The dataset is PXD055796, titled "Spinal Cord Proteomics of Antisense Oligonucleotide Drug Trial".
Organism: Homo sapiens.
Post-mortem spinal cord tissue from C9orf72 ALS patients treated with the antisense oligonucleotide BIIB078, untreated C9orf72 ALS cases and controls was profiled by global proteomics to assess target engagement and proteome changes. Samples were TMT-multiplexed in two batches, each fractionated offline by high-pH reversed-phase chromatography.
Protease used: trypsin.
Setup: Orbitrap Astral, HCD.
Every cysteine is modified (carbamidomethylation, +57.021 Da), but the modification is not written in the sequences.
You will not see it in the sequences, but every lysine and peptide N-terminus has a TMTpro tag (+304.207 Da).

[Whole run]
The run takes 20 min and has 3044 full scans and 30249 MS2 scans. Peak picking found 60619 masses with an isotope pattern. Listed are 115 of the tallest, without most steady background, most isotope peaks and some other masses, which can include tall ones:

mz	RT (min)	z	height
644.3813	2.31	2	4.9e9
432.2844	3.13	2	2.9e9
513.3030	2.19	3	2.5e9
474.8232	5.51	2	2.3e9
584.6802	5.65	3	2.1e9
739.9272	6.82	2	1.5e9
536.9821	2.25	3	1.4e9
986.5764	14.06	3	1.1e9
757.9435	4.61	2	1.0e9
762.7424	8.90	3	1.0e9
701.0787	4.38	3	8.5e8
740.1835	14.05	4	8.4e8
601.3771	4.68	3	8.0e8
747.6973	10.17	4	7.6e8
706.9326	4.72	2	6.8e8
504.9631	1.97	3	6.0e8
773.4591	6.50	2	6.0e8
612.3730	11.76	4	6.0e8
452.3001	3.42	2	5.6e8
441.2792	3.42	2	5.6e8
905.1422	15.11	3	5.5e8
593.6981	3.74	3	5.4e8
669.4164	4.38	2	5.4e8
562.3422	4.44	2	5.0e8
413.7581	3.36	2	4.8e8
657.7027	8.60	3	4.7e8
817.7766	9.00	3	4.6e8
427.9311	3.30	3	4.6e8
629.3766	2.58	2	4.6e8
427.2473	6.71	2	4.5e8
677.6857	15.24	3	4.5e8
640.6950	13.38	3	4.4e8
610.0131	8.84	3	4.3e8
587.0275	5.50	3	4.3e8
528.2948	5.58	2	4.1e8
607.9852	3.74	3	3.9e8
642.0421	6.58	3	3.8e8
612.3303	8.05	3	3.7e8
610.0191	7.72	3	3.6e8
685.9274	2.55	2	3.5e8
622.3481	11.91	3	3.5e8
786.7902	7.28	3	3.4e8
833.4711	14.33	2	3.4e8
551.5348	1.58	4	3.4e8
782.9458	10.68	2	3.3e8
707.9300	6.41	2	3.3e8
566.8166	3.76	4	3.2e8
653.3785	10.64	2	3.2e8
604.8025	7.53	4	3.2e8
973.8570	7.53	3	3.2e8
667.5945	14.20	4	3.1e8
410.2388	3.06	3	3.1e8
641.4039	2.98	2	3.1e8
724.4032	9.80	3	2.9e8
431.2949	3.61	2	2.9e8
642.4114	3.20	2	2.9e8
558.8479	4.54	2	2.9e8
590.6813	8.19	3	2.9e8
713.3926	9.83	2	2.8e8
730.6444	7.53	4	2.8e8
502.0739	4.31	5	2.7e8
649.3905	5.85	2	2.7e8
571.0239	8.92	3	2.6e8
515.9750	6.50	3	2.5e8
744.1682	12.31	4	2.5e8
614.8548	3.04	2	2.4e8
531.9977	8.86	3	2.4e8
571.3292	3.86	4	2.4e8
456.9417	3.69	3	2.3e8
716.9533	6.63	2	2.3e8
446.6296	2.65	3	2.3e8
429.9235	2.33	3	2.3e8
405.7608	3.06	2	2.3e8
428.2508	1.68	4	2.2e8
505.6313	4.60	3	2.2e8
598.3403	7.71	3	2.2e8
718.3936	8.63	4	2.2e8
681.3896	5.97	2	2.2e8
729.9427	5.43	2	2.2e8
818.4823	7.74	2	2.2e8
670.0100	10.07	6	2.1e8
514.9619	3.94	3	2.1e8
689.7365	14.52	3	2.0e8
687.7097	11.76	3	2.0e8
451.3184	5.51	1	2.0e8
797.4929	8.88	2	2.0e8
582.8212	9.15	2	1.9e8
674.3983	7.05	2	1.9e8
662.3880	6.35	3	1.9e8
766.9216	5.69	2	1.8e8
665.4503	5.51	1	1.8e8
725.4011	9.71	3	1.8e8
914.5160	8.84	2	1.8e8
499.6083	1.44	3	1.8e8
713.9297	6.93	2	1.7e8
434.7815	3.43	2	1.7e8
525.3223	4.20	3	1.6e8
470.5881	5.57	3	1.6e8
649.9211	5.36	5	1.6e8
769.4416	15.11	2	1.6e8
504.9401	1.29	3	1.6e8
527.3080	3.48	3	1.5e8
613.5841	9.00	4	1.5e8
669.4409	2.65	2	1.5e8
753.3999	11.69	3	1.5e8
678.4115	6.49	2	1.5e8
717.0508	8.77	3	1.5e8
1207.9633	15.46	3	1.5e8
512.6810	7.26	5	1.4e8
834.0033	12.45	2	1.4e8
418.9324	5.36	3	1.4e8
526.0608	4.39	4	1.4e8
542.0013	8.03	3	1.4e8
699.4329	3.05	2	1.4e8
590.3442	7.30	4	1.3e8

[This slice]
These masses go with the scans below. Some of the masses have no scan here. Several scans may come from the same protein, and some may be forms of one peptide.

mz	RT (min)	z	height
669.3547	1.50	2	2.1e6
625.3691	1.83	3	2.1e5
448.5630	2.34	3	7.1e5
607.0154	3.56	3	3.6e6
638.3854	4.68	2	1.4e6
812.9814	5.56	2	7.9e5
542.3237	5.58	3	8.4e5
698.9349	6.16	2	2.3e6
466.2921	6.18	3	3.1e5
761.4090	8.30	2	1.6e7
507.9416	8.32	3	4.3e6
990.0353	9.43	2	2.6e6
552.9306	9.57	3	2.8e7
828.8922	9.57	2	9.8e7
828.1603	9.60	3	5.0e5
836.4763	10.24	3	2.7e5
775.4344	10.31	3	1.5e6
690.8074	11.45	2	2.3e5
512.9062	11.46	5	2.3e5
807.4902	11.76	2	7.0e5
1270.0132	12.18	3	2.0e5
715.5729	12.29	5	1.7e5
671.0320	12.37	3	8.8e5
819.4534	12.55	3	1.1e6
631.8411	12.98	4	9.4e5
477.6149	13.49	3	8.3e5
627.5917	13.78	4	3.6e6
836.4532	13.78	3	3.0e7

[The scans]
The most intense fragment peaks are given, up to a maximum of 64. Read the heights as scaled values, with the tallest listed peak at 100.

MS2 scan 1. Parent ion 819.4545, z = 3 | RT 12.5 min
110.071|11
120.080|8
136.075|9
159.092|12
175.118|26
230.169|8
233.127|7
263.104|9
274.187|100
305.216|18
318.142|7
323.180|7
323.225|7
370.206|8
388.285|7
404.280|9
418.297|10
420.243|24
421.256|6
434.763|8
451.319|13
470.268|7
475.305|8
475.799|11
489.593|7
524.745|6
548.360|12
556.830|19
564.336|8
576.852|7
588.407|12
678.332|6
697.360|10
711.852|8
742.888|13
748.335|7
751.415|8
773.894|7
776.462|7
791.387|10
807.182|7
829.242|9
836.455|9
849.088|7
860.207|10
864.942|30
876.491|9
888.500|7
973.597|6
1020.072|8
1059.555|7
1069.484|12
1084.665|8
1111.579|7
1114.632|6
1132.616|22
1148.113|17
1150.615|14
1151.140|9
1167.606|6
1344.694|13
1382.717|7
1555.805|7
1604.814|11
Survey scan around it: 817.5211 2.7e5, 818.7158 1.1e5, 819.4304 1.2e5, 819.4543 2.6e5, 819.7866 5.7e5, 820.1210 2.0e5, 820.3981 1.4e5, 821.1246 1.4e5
Possible peptides:
* DKPYPDCPFLLLDVR	0.99
From: Centrosomal protein of 41 kDa (CEP41, Q9BYV8)
Labelled peaks:
120.080: F immonium
136.075: Y immonium
175.118: y1
274.187: y2
305.216: cleaved tag
420.243: b1
475.305: b3(2+)
556.830: b4(2+)
742.888: b7(2+)
864.942: b9(2+)
1132.616: y9
1344.694: y11
1604.814: y13

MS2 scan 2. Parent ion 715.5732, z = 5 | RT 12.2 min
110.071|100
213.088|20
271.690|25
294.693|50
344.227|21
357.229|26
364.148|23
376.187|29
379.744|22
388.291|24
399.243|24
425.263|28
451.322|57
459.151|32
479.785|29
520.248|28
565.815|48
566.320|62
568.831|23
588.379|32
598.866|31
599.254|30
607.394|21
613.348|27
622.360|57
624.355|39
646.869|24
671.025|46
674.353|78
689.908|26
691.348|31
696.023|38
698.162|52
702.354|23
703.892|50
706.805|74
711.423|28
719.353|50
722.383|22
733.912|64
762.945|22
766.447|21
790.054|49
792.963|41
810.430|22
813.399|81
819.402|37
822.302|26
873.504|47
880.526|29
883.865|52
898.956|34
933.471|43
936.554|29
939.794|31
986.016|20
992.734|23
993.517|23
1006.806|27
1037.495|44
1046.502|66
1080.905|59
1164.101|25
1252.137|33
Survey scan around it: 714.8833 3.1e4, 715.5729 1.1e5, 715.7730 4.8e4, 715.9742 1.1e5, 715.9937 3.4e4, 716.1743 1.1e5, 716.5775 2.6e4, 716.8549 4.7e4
Possible peptides:
* YIANLGHGLYPDMDPEHVGAFVDAVHK	0.90
From: Uroporphyrinogen decarboxylase (UROD, P06132)
Labelled peaks:
110.071: H immonium
294.693: y2(2+)
344.227: y3(2+)
379.744: y4(2+)
451.322: y1
459.151: internal PDMD
520.248: internal PEHVG
565.815: b8(2+)
566.320: b8(2+) M+1
588.379: y2
613.348: b9-H2O(2+)
622.360: b9(2+)
624.355: y9(2+)
703.892: b10(2+)
733.912: y11-NH3(2+)
766.447: b4
873.504: y5
936.554: b6
1037.495: b16-NH3(2+)

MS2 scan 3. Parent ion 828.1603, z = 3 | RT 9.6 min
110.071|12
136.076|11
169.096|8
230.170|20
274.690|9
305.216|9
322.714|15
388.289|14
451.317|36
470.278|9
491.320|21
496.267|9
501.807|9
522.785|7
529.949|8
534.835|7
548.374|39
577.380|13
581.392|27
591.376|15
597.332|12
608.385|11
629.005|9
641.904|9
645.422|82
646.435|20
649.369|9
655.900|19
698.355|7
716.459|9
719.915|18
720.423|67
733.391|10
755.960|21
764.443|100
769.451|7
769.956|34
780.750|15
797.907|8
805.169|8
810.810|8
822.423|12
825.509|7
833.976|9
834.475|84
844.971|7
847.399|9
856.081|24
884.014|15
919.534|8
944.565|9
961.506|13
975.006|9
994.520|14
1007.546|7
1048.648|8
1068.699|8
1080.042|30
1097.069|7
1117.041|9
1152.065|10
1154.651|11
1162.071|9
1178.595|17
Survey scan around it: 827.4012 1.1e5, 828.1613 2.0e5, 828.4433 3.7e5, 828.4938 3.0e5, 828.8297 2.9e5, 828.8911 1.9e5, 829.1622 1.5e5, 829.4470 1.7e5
Possible peptides:
* KPFSIEEVEVAPPK	0.99
From: Alcohol dehydrogenase 1A (ADH1A, P07327) (or a close relative)
Labelled peaks:
169.096: internal AP
274.690: y2(2+)
305.216: cleaved tag
451.317: y1
491.320: b3(2+)
534.835: b4(2+)
548.374: y2
591.376: b5(2+)
645.422: y3
655.900: b6(2+)
716.459: y4
720.423: b7(2+)
769.956: b8(2+)
834.475: b9(2+)
884.014: b10(2+)
919.534: b11(2+)
944.565: y6

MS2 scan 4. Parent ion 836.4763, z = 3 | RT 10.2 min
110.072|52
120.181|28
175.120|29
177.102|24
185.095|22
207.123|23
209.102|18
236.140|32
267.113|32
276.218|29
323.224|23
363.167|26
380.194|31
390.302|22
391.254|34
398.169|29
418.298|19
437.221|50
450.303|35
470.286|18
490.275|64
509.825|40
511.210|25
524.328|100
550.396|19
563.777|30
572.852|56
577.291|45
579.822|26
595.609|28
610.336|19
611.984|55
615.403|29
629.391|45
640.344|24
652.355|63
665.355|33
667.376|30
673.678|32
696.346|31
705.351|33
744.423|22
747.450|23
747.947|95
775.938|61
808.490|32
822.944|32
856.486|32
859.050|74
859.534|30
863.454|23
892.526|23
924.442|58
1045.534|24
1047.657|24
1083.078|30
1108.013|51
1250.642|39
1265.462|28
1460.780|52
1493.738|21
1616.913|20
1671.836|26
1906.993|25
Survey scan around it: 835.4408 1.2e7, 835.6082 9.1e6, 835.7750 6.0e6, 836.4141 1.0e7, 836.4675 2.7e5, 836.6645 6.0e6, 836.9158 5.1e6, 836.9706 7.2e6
Possible peptides:
* KYFPIPVEHLEEEIR	0.90
From: Receptor-type tyrosine-protein phosphatase epsilon (PTPRE, P23469)
Labelled peaks:
110.072: H immonium
175.120: y1
524.328: b3(2+)
572.852: b4(2+)
577.291: y9(2+)
629.391: b5(2+)
1047.657: b3
1250.642: y10
1460.780: y12

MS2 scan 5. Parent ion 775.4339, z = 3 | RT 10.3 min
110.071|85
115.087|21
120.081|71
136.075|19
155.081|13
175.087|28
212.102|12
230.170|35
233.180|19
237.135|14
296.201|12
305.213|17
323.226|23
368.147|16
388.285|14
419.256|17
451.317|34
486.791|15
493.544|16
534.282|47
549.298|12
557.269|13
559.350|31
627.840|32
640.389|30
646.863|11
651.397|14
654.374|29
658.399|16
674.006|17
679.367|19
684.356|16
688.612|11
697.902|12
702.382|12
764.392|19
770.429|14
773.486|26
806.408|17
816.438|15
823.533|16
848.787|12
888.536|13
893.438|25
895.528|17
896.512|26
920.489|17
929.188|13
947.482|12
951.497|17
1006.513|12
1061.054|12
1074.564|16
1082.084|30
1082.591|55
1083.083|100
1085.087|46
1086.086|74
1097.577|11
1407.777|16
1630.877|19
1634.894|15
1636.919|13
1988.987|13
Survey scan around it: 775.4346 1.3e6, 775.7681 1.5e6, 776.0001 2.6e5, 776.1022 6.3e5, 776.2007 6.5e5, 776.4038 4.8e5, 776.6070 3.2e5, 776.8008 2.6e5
Possible peptides:
* NDMVELLGPRPFAEK	0.99
From: Mitochondrial inner membrane m-AAA protease component AFG3L2 (AFG3L2, Q9Y4W6)
Labelled peaks:
120.081: F immonium
305.213: cleaved tag
419.256: b1
451.317: y1
534.282: b2
651.397: y3
764.392: b4
893.438: b5
895.528: y5
1006.513: b6

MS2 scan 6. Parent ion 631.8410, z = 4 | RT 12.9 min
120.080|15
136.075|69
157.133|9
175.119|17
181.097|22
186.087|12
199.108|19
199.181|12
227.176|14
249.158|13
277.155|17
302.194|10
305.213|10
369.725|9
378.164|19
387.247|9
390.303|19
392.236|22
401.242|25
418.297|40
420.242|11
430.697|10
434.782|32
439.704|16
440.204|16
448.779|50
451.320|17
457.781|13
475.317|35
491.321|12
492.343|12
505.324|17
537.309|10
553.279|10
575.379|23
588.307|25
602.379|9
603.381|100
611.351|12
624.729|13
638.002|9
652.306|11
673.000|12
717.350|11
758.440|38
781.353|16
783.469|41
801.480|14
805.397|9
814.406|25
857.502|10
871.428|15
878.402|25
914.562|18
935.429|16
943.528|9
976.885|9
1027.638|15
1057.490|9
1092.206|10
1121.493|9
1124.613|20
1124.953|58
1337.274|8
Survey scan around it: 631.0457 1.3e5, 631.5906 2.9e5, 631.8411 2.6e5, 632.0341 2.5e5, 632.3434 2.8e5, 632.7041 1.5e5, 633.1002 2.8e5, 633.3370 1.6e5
Possible peptides:
* IGQPTLLLYVDAGPETM[+15.9949]TQR isolated at M+1	0.99
From: Adenylate kinase isoenzyme 1 (AK1, P00568)
Labelled peaks:
136.075: Y immonium
175.119: y1
181.097: internal PT-H2O
186.087: internal GQ
199.108: internal PT
199.181: internal LL-CO
227.176: internal LL
249.158: internal LY-CO
277.155: internal LY
305.213: cleaved tag
378.164: internal YVD
390.303: a1
418.297: b1
430.697: y7-H2O(2+)
439.704: y7(2+)
440.204: y7(2+) M+1
475.317: b2
575.379: a3
588.307: y5-CH4SO
603.381: b3
652.306: y5
717.350: y6-CH4SO
781.353: y6
783.469: b5-H2O
801.480: b5
805.397: y14(2+)
814.406: y7-CH4SO
871.428: y8-CH4SO
878.402: y7
914.562: b6
935.429: y8
1027.638: b7
1057.490: y10-CH4SO
1121.493: y10

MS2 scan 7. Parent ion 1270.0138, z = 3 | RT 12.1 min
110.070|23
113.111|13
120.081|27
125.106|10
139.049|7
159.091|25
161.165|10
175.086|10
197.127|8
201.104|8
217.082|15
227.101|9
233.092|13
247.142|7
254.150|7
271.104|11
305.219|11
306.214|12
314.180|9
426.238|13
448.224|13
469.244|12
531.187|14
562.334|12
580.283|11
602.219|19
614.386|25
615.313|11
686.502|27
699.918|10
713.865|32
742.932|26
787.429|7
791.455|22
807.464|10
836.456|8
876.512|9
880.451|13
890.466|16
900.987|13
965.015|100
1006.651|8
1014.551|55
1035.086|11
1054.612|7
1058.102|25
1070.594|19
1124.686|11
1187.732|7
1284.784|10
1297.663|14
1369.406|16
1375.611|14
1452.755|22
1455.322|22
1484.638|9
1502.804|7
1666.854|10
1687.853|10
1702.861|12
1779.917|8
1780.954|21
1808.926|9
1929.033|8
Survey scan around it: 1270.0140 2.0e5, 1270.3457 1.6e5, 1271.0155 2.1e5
Possible peptides:
* AQGPPKPNTDEGGAVLPSCADLFVYYK isolated at M+1	0.90
From: Vacuolar protein sorting-associated protein 53 homolog (VPS53, Q5VIR6)
Labelled peaks:
120.081: F immonium
531.187: internal PSCAD
614.386: y2
699.918: b8(2+)
876.512: y4
890.466: y12(2+)
900.987: b12(2+)
965.015: b14(2+)
1014.551: b15(2+)
1187.732: b6
1284.784: b7
1666.854: y11
1779.917: y12
1929.033: b14

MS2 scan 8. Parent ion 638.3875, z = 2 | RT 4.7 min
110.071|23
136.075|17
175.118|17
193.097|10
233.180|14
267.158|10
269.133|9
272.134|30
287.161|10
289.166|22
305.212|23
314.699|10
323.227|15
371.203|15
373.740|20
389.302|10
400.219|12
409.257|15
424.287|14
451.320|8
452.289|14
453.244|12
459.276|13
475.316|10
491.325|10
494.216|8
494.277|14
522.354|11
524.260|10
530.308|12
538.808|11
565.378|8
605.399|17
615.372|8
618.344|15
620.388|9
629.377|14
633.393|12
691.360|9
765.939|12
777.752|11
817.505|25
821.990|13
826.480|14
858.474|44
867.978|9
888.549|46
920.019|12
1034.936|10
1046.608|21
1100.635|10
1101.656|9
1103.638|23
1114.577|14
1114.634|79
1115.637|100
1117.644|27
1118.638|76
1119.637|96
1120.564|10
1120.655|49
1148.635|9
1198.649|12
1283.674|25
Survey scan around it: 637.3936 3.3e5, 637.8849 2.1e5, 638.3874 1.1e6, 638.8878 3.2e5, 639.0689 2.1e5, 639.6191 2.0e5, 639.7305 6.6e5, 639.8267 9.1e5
Possible peptides:
* ISQLAAVNR	0.99
From: Protein PML (PML, P29590)
Labelled peaks:
175.118: y1
272.134: y2-NH3
289.166: y2
305.212: cleaved tag
371.203: y3-NH3
400.219: internal SQLA
459.276: y4
530.308: y5
605.399: a3
615.372: b3-H2O
629.377: parent-H2O(2+)
633.393: b3
817.505: b5
858.474: y8
888.549: b6
1101.656: b8

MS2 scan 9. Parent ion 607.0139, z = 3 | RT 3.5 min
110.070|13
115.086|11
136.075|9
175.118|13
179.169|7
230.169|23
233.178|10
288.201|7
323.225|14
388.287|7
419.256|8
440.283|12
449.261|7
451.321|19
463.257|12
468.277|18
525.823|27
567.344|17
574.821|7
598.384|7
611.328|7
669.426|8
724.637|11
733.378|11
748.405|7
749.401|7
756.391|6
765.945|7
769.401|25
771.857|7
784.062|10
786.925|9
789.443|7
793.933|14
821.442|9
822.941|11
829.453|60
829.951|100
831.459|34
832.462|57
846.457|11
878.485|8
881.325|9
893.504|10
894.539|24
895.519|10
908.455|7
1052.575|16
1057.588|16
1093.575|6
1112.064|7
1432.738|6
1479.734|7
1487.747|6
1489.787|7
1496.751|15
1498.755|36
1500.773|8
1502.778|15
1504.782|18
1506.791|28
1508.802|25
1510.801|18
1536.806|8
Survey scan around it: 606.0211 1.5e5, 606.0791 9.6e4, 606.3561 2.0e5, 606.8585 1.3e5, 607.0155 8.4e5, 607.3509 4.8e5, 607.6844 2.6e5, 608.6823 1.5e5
Possible peptides:
* YVSDRPQAFK	0.99
From: Brefeldin A-inhibited guanine nucleotide-exchange protein 1 (ARFGEF1, Q9Y6D6)
Labelled peaks:
136.075: Y immonium
440.283: a1
451.321: y1
463.257: b5(2+)
468.277: b1
525.823: y6(2+)
567.344: b2
574.821: y7-NH3(2+)
598.384: y2
611.328: b8(2+)
669.426: y3
769.401: b4
894.539: y5

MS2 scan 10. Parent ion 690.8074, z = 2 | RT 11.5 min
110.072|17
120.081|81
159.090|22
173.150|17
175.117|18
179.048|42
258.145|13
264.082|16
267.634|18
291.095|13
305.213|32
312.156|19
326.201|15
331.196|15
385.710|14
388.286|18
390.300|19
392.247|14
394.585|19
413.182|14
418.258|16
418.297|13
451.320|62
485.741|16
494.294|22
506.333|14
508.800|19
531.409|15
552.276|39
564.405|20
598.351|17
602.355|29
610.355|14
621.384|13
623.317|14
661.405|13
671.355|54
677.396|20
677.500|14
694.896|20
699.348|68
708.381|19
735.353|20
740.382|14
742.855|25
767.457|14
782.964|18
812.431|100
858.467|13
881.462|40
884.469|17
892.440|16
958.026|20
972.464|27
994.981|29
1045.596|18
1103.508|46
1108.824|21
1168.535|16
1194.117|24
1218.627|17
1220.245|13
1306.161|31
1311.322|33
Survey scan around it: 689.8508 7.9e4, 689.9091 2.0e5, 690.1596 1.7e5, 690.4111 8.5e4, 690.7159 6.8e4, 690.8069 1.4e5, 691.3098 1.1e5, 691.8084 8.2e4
Possible peptides:
* SCFLCMVC	0.99
From: Cysteine and glycine-rich protein 1 (CSRP1, P21291)
Labelled peaks:
120.081: F immonium
179.048: y1
305.213: cleaved tag
392.247: b1
552.276: b2
671.355: a3
699.348: b3
812.431: b4
972.464: b5
1103.508: b6

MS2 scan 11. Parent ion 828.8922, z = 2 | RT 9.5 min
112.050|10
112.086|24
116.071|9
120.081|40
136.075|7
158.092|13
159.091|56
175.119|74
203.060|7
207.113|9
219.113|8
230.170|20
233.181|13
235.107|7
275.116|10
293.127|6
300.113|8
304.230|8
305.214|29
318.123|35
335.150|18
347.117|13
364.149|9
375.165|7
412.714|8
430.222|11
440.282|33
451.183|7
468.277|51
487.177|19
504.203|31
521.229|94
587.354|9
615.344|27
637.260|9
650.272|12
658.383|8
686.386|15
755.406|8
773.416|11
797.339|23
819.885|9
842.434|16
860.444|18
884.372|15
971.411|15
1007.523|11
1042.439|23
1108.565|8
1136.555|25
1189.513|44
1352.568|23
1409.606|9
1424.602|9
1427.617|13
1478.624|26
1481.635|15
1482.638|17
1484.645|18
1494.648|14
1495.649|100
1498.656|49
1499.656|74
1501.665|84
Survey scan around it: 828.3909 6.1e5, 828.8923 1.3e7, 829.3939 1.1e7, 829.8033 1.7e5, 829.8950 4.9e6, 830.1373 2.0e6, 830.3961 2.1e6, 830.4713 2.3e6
Possible peptides:
* YFASSFEWCR	0.99
From: F-box only protein 2 (FBXO2, Q9UK22)
Labelled peaks:
112.086: R-NH3 immonium
120.081: F immonium
136.075: Y immonium
158.092: y1-NH3
159.091: W immonium
175.119: y1
207.113: internal SF-CO
219.113: internal FA
235.107: internal SF
305.214: cleaved tag
318.123: y2-NH3
335.150: y2
347.117: internal WC
364.149: internal SFE
440.282: a1
451.183: internal SSFE
468.277: b1
504.203: y3-NH3
521.229: y3
587.354: a2
615.344: b2
650.272: y4
658.383: a3
686.386: b3
755.406: b4-H2O
773.416: b4
797.339: y5
819.885: parent-H2O(2+)
842.434: b5-H2O
860.444: b5
884.372: y6
971.411: y7
1007.523: b6
1042.439: y8
1108.565: a7
1136.555: b7
1189.513: y9

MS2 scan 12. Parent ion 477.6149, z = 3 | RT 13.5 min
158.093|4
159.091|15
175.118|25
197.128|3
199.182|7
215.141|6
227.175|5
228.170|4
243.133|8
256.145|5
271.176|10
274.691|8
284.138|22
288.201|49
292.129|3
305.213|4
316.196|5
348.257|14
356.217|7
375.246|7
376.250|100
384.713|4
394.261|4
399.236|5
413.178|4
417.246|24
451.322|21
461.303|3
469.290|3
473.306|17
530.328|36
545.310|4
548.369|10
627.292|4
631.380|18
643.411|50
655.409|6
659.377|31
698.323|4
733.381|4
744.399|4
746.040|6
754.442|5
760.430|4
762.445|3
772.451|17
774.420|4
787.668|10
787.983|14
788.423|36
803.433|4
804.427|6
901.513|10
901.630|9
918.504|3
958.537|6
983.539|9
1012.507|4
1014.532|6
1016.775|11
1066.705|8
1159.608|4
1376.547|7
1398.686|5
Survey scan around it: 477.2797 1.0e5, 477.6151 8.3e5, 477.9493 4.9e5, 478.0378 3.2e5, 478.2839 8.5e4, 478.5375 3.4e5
Possible peptides:
* APWELLELR	0.99
From: Tyrosine--tRNA ligase, cytoplasmic (YARS1, P54577)
Labelled peaks:
158.093: y1-NH3
159.091: W immonium
175.118: y1
227.175: internal LL
243.133: internal EL
256.145: internal PW-CO
271.176: y2-NH3
284.138: internal PW
288.201: y2
305.213: cleaved tag
348.257: a1
356.217: internal ELL
376.250: b1
399.236: y3-H2O
413.178: internal PWE
417.246: y3
473.306: b2
530.328: y4
631.380: a3
643.411: y5
659.377: b3
754.442: y6-H2O
760.430: a4
772.451: y6
788.423: b4
901.513: b5
958.537: y7

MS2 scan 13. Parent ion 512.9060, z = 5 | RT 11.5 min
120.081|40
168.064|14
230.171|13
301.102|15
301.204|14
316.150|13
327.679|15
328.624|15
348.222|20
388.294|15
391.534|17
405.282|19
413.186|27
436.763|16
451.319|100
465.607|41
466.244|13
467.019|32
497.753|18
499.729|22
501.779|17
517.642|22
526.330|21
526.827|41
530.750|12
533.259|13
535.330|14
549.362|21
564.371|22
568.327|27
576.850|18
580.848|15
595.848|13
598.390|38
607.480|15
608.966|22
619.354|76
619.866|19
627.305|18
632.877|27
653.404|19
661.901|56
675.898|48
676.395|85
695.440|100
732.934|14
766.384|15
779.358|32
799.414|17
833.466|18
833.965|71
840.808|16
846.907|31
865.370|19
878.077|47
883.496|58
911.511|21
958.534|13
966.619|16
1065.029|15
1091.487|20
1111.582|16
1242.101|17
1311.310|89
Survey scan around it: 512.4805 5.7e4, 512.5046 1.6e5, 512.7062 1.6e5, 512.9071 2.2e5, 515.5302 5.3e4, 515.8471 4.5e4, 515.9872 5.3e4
Possible peptides:
* KAQDEGLLSDVVPFK isolated at M+2	0.99
From: Trifunctional enzyme subunit beta, mitochondrial (HADHB, P55084)
Labelled peaks:
120.081: F immonium
316.150: internal LSD
348.222: y3(2+)
451.319: y1
526.330: b4(2+)
526.827: b4(2+) M+1
598.390: y2
619.354: b6(2+)
675.898: b7(2+)
676.395: b7(2+) M+1
695.440: y3
833.466: b10(2+)
833.965: b10(2+) M+1
911.511: y14(2+)

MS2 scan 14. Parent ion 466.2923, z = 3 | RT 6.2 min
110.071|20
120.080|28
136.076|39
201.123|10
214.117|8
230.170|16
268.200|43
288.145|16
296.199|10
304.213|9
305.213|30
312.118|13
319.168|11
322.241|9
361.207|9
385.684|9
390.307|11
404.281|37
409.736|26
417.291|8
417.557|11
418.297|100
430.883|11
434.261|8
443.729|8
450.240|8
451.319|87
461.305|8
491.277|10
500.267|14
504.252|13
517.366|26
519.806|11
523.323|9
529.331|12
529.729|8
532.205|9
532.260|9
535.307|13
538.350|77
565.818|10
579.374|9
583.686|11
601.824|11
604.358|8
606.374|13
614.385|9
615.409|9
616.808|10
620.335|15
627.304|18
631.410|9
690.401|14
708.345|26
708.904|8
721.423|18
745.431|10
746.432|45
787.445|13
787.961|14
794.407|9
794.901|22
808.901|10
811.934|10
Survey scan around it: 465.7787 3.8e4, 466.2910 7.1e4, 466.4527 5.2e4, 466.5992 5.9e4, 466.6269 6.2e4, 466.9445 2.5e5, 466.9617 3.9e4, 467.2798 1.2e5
Possible peptides:
* LVNDLSK	0.98
From: Brefeldin A-inhibited guanine nucleotide-exchange protein 1 (ARFGEF1, Q9Y6D6) (or a close relative)
Labelled peaks:
305.213: cleaved tag
390.307: a1
418.297: b1
451.319: y1
517.366: b2
538.350: y2
614.385: b3-NH3
631.410: b3
746.432: b4

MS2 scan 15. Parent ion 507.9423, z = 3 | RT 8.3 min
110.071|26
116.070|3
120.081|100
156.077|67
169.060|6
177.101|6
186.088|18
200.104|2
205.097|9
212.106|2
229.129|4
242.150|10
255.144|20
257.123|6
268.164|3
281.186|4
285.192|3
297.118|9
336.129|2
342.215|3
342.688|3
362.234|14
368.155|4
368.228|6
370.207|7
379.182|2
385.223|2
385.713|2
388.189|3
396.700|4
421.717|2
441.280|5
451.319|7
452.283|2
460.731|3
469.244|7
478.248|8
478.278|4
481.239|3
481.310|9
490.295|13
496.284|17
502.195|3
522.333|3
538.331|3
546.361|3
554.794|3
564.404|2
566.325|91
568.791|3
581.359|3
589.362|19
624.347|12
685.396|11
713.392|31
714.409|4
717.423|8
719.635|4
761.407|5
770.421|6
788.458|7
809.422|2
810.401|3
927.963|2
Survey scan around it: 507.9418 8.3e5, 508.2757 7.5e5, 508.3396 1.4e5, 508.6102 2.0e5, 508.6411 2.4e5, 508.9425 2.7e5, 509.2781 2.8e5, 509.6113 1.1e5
Possible peptides:
* GFGFGQGAGALVH	0.99
From: Cysteine and glycine-rich protein 1 (CSRP1, P21291)
Labelled peaks:
110.071: H immonium
120.081: F immonium
156.077: y1
177.101: internal FG-CO
186.088: internal GQ
200.104: internal AGA
205.097: internal FG
242.150: internal GAL
255.144: y2
257.123: internal QGA
362.234: b1
368.228: y3
396.700: y9-NH3(2+)
481.310: a2
496.284: y5
538.331: a3
566.325: b3
624.347: y7
685.396: a4
713.392: b4
761.407: parent(2+)
770.421: b5
809.422: y9

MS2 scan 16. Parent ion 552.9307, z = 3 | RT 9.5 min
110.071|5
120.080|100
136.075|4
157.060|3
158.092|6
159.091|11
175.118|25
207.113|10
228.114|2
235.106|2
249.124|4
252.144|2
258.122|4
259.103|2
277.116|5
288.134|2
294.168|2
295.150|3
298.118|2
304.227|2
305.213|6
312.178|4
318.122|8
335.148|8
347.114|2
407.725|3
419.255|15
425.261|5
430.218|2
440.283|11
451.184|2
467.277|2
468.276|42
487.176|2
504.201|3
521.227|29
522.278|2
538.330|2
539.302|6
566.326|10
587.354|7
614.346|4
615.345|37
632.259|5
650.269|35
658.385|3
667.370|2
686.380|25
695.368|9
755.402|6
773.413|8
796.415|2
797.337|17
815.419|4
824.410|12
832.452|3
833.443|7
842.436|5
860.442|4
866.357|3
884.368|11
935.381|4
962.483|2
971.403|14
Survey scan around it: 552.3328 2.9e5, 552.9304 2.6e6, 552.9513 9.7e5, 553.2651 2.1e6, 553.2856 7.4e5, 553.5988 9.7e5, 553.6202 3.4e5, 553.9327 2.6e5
Same neutral mass as scan 11, in a different charge state and at about the same time. Recurring here: that scan's b5, y1, y2, y3, y4, y5, y6 and y7.
Possible peptides:
* YFASSFEWCR	0.99
From: F-box only protein 2 (FBXO2, Q9UK22)
Labelled peaks:
120.080: F immonium
136.075: Y immonium
158.092: y1-NH3
159.091: W immonium
175.118: y1
207.113: internal SF-CO
235.106: internal SF
249.124: internal FE-CO
277.116: internal FE
305.213: cleaved tag
318.122: y2-NH3
335.148: y2
347.114: internal WC
440.283: a1
451.184: internal SSFE
468.276: b1
504.201: y3-NH3
521.227: y3
587.354: a2
615.345: b2
632.259: y4-H2O
650.269: y4
658.385: a3
686.380: b3
755.402: b4-H2O
773.413: b4
797.337: y5
832.452: a5
842.436: b5-H2O
860.442: b5
866.357: y6-H2O
884.368: y6
971.403: y7

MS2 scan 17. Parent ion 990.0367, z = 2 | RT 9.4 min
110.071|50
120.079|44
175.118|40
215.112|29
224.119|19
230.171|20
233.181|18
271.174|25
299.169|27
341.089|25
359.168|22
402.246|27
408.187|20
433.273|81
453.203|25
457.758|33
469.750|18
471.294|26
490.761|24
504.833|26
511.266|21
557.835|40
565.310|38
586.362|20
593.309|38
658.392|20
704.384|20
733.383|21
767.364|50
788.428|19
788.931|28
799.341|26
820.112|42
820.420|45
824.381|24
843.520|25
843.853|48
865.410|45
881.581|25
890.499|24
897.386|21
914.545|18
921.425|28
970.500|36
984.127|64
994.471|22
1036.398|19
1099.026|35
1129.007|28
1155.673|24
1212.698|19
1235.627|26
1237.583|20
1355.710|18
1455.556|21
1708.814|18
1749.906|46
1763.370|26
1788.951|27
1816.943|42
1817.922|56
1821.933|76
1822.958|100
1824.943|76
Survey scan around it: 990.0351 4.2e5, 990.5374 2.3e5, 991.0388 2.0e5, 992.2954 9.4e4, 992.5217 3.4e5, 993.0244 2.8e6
Possible peptides:
* QCSSGLQAVASIAGGIR	0.99
From: 3-ketoacyl-CoA thiolase, peroxisomal (ACAA1, P09110)
Labelled peaks:
175.118: y1
271.174: y2-NH3
299.169: internal GLQ
402.246: y4
433.273: b1
565.310: a2
586.362: y6
593.309: b2
767.364: b4
824.381: b5
843.520: y9
914.545: y10
1155.673: y12
1212.698: y13
1235.627: b9

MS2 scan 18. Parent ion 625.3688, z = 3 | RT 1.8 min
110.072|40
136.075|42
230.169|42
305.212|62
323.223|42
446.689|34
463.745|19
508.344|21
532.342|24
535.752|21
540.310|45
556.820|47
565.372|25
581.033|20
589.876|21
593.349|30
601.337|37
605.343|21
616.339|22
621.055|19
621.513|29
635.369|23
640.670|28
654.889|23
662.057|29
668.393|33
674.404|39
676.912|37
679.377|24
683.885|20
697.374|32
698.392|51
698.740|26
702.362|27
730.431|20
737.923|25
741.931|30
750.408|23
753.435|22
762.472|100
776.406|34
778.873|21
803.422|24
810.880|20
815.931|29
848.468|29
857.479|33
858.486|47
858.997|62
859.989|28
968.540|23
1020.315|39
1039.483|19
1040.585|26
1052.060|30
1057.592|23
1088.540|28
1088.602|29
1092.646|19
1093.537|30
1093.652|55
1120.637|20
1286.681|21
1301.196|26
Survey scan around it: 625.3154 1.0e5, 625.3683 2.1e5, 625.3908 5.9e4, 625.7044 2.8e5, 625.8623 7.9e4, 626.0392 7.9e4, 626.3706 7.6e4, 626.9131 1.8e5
Possible peptides:
* SCQKPVDK	0.90
From: Protein ARV1 (ARV1, Q9H2C2)
Labelled peaks:
305.212: cleaved tag
556.820: b4(2+)
605.343: b5(2+)
654.889: b6(2+)
741.931: y7(2+)
762.472: y4

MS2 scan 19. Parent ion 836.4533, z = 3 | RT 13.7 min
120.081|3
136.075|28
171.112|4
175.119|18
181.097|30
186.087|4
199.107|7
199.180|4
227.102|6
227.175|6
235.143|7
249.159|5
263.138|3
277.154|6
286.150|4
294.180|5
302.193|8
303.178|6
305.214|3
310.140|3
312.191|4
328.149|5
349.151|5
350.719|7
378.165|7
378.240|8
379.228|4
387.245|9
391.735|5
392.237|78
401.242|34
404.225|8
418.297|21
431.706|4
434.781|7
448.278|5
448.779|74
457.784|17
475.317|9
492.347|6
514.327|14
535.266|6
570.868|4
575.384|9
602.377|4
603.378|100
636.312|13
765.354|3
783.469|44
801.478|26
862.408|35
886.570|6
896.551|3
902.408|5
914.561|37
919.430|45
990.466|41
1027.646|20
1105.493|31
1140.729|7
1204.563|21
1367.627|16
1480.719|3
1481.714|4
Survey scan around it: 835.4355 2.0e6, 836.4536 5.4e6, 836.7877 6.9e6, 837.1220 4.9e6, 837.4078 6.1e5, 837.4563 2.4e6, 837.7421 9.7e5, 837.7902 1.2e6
Possible peptides:
* IGQPTLLLYVDAGPETMTQR	0.99
From: Adenylate kinase isoenzyme 1 (AK1, P00568)
Labelled peaks:
136.075: Y immonium
171.112: internal PT-CO
175.119: y1
181.097: internal PT-H2O
186.087: internal GQ
199.107: internal PT
199.180: internal LL-CO
227.102: internal PE
227.175: internal LL
235.143: internal YV-CO
249.159: internal LY-CO
263.138: internal YV
277.154: internal LY
286.150: y2-NH3
294.180: internal PTL-H2O
303.178: y2
305.214: cleaved tag
310.140: internal PET-H2O
312.191: internal PTL
328.149: internal PET
378.165: internal YVD
404.225: y3
418.297: b1
431.706: y7(2+)
475.317: b2
535.266: y4
575.384: a3
603.378: b3
636.312: y5
765.354: y6
783.469: b5-H2O
801.478: b5
862.408: y7
886.570: a6
896.551: b6-H2O
902.408: y8-NH3
914.561: b6
919.430: y8
990.466: y9
1027.646: b7
1105.493: y10
1140.729: b8
1204.563: y11
1367.627: y12
1480.719: y13
1481.714: y13 M+1

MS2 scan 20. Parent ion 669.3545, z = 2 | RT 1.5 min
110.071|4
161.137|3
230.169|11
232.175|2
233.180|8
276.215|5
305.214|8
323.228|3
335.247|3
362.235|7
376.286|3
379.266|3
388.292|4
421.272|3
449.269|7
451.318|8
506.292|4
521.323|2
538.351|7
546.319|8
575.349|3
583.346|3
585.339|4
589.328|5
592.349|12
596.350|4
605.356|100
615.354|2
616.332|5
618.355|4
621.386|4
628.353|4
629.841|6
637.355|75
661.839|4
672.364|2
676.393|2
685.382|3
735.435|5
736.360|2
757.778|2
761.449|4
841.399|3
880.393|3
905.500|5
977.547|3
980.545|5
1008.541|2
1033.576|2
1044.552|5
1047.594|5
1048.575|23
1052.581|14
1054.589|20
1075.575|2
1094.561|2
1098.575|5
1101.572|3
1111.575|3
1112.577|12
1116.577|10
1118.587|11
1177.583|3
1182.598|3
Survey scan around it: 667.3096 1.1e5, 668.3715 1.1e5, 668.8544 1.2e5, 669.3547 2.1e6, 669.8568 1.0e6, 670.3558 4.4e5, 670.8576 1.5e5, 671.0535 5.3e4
Possible peptides:
* GSGM[+15.9949]M[+15.9949]SK	0.90
From: Calretinin (CALB2, P22676)
Labelled peaks:
305.214: cleaved tag
362.235: b1
421.272: a2
449.269: b2
451.318: y1
506.292: b3
521.323: y2-NH3
538.351: y2
589.328: b4-CH4SO
621.386: y3-CH4SO
637.355: parent-CH4SO(2+)
685.382: y3
736.360: b5-CH4SO

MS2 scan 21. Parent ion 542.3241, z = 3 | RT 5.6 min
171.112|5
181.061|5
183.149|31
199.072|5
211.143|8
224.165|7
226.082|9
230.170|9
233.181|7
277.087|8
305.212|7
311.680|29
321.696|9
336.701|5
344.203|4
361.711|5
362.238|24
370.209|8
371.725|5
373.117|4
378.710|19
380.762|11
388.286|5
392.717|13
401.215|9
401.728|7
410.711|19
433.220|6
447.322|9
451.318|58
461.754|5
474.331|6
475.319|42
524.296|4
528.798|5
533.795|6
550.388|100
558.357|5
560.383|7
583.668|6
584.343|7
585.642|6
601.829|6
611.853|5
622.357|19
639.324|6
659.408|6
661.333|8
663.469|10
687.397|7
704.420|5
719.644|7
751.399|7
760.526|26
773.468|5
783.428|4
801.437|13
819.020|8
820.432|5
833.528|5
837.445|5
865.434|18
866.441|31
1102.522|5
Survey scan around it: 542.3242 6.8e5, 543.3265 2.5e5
Possible peptides:
* GIM[+15.9949]ENPIVK	0.99
From: Protein PALS2 (PALS2, Q9NZW5)
Labelled peaks:
183.149: internal PI-CO
211.143: internal PI
277.087: internal M[+15.9949]E
305.212: cleaved tag
362.238: b1
380.762: y4(2+)
447.322: a2
451.318: y1
475.319: b2
550.388: y2
558.357: b3-CH4SO
622.357: b3
663.469: y3
687.397: b4-CH4SO
751.399: b4
760.526: y4
801.437: b5-CH4SO
837.445: a5
865.434: b5

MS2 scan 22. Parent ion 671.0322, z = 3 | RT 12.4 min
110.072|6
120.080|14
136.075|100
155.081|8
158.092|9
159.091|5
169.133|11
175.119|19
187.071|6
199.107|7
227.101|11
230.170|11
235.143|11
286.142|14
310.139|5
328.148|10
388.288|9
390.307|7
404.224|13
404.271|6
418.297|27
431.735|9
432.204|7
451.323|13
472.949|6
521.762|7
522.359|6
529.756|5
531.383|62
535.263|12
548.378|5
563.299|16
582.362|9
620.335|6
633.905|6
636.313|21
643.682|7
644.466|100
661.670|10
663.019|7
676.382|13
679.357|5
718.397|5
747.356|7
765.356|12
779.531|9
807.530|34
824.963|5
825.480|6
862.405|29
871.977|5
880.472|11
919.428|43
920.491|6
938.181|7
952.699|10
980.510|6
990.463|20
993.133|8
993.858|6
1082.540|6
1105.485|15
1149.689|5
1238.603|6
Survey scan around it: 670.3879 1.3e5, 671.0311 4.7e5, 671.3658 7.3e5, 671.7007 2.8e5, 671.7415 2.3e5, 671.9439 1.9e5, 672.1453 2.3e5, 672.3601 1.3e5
Relative to scan 19, this peptide measures about 496.26 Da lighter. The peaks in common include scan 19's y3, y4, y5, y6, y7, y8, y9 and y10. Moved by the same mass: that scan's b7 to 531.383 (b2 here), b8 to 644.466 (b3 here).
Possible peptides:
* LLLYVDAGPETMTQR	0.99
From: Adenylate kinase isoenzyme 1 (AK1, P00568)
Labelled peaks:
136.075: Y immonium
155.081: internal GP
158.092: y1-NH3
175.119: y1
187.071: internal DA
199.107: internal PE-CO
227.101: internal PE
286.142: internal VDA
310.139: internal PET-H2O
328.148: internal PET
390.307: a1
404.224: y3
418.297: b1
531.383: b2
535.263: y4
636.313: y5
644.466: b3
765.356: y6
779.531: a4
807.530: b4
862.405: y7
919.428: y8
990.463: y9
1105.485: y10
1149.689: b8

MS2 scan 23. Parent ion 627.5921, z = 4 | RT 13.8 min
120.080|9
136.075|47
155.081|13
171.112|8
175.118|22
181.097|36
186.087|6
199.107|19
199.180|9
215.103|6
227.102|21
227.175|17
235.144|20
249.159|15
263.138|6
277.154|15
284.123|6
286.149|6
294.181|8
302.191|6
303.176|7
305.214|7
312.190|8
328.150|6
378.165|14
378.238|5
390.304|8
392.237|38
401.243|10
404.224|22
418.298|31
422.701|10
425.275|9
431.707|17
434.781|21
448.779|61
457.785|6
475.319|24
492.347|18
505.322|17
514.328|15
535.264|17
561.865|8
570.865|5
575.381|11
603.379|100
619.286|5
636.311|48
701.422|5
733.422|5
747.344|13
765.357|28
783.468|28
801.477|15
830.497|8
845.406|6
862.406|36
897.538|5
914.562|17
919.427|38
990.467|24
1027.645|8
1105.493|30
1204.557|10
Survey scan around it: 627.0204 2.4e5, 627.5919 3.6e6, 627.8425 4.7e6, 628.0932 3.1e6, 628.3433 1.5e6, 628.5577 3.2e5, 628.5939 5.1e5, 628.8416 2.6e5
The same neutral mass as scan 19, in a different charge state and at about the same time. Recurring here: scan 19's y5, y6, y7, y7(2+), y8, y9, y10 and y11.
Possible peptides:
* IGQPTLLLYVDAGPETMTQR	0.99
From: Adenylate kinase isoenzyme 1 (AK1, P00568)
Labelled peaks:
136.075: Y immonium
155.081: internal GP
171.112: internal PT-CO
175.118: y1
181.097: internal PT-H2O
186.087: internal GQ
199.107: internal PT
199.180: internal LL-CO
215.103: internal VD
227.102: internal PE
227.175: internal LL
235.144: internal YV-CO
249.159: internal LY-CO
263.138: internal YV
277.154: internal LY
284.123: internal GPE
286.149: y2-NH3
294.181: internal PTL-H2O
303.176: y2
305.214: cleaved tag
312.190: internal PTL
328.150: internal PET
378.165: internal YVD
390.304: a1
404.224: y3
418.298: b1
422.701: y7-H2O(2+)
425.275: internal PTLL
431.707: y7(2+)
475.319: b2
535.264: y4
575.381: a3
603.379: b3
619.286: y5-NH3
636.311: y5
701.422: internal PTLLLY
747.344: y6-H2O
765.357: y6
783.468: b5-H2O
801.477: b5
862.406: y7
897.538: b6-NH3
914.562: b6
919.427: y8
990.467: y9
1027.645: b7
1105.493: y10
1204.557: y11

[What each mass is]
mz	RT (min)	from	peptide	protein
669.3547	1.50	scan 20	GSGM[+15.9949]M[+15.9949]SK	CALB2
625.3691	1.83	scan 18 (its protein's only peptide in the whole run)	SCQKPVDK	ARV1 (rests on one peptide)
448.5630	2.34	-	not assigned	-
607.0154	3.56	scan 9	YVSDRPQAFK	ARFGEF1
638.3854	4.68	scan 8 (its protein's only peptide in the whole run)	ISQLAAVNR	PML (rests on one peptide)
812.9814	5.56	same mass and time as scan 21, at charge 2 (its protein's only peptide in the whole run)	GIM[+15.9949]ENPIVK	PALS2 (rests on one peptide)
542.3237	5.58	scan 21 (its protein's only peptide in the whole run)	GIM[+15.9949]ENPIVK	PALS2 (rests on one peptide)
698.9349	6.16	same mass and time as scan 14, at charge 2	LVNDLSK	ARFGEF1 (or a close relative)
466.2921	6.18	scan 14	LVNDLSK	ARFGEF1 (or a close relative)
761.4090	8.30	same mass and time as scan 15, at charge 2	GFGFGQGAGALVH	CSRP1
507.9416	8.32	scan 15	GFGFGQGAGALVH	CSRP1
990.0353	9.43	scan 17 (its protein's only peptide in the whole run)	QCSSGLQAVASIAGGIR	ACAA1 (rests on one peptide)
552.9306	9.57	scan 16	YFASSFEWCR	FBXO2
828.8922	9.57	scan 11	YFASSFEWCR	FBXO2
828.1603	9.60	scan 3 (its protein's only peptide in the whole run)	KPFSIEEVEVAPPK	ADH1A (or a close relative) (rests on one peptide)
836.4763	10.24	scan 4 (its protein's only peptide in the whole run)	KYFPIPVEHLEEEIR	PTPRE (rests on one peptide)
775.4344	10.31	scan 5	NDMVELLGPRPFAEK	AFG3L2
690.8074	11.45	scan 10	SCFLCMVC	CSRP1
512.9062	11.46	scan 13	KAQDEGLLSDVVPFK isolated at M+2	HADHB
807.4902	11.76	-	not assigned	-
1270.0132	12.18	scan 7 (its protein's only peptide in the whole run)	AQGPPKPNTDEGGAVLPSCADLFVYYK isolated at M+1	VPS53 (rests on one peptide)
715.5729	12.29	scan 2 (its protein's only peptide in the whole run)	YIANLGHGLYPDMDPEHVGAFVDAVHK	UROD (rests on one peptide)
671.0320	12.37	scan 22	LLLYVDAGPETMTQR	AK1
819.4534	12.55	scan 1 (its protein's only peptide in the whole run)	DKPYPDCPFLLLDVR	CEP41 (rests on one peptide)
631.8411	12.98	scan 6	IGQPTLLLYVDAGPETM[+15.9949]TQR isolated at M+1	AK1
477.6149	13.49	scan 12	APWELLELR	YARS1
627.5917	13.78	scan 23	IGQPTLLLYVDAGPETMTQR	AK1
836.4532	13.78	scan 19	IGQPTLLLYVDAGPETMTQR	AK1

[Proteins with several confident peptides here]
- Scans 6, 19, 22 and 23: 2 peptides of Adenylate kinase isoenzyme 1 (AK1, P00568). These scans cover residues 109-128 of its 194 residues.
- Scans 9 and 14: 2 peptides of Brefeldin A-inhibited guanine nucleotide-exchange protein 1 (ARFGEF1, Q9Y6D6). These scans cover residues 582-588 and 1353-1362 of its 1849 residues. 1 of the peptides could also come from a close relative.
- Scans 10 and 15: 2 peptides of Cysteine and glycine-rich protein 1 (CSRP1, P21291). These scans cover residues 33-40 and 179-191 of its 193 residues.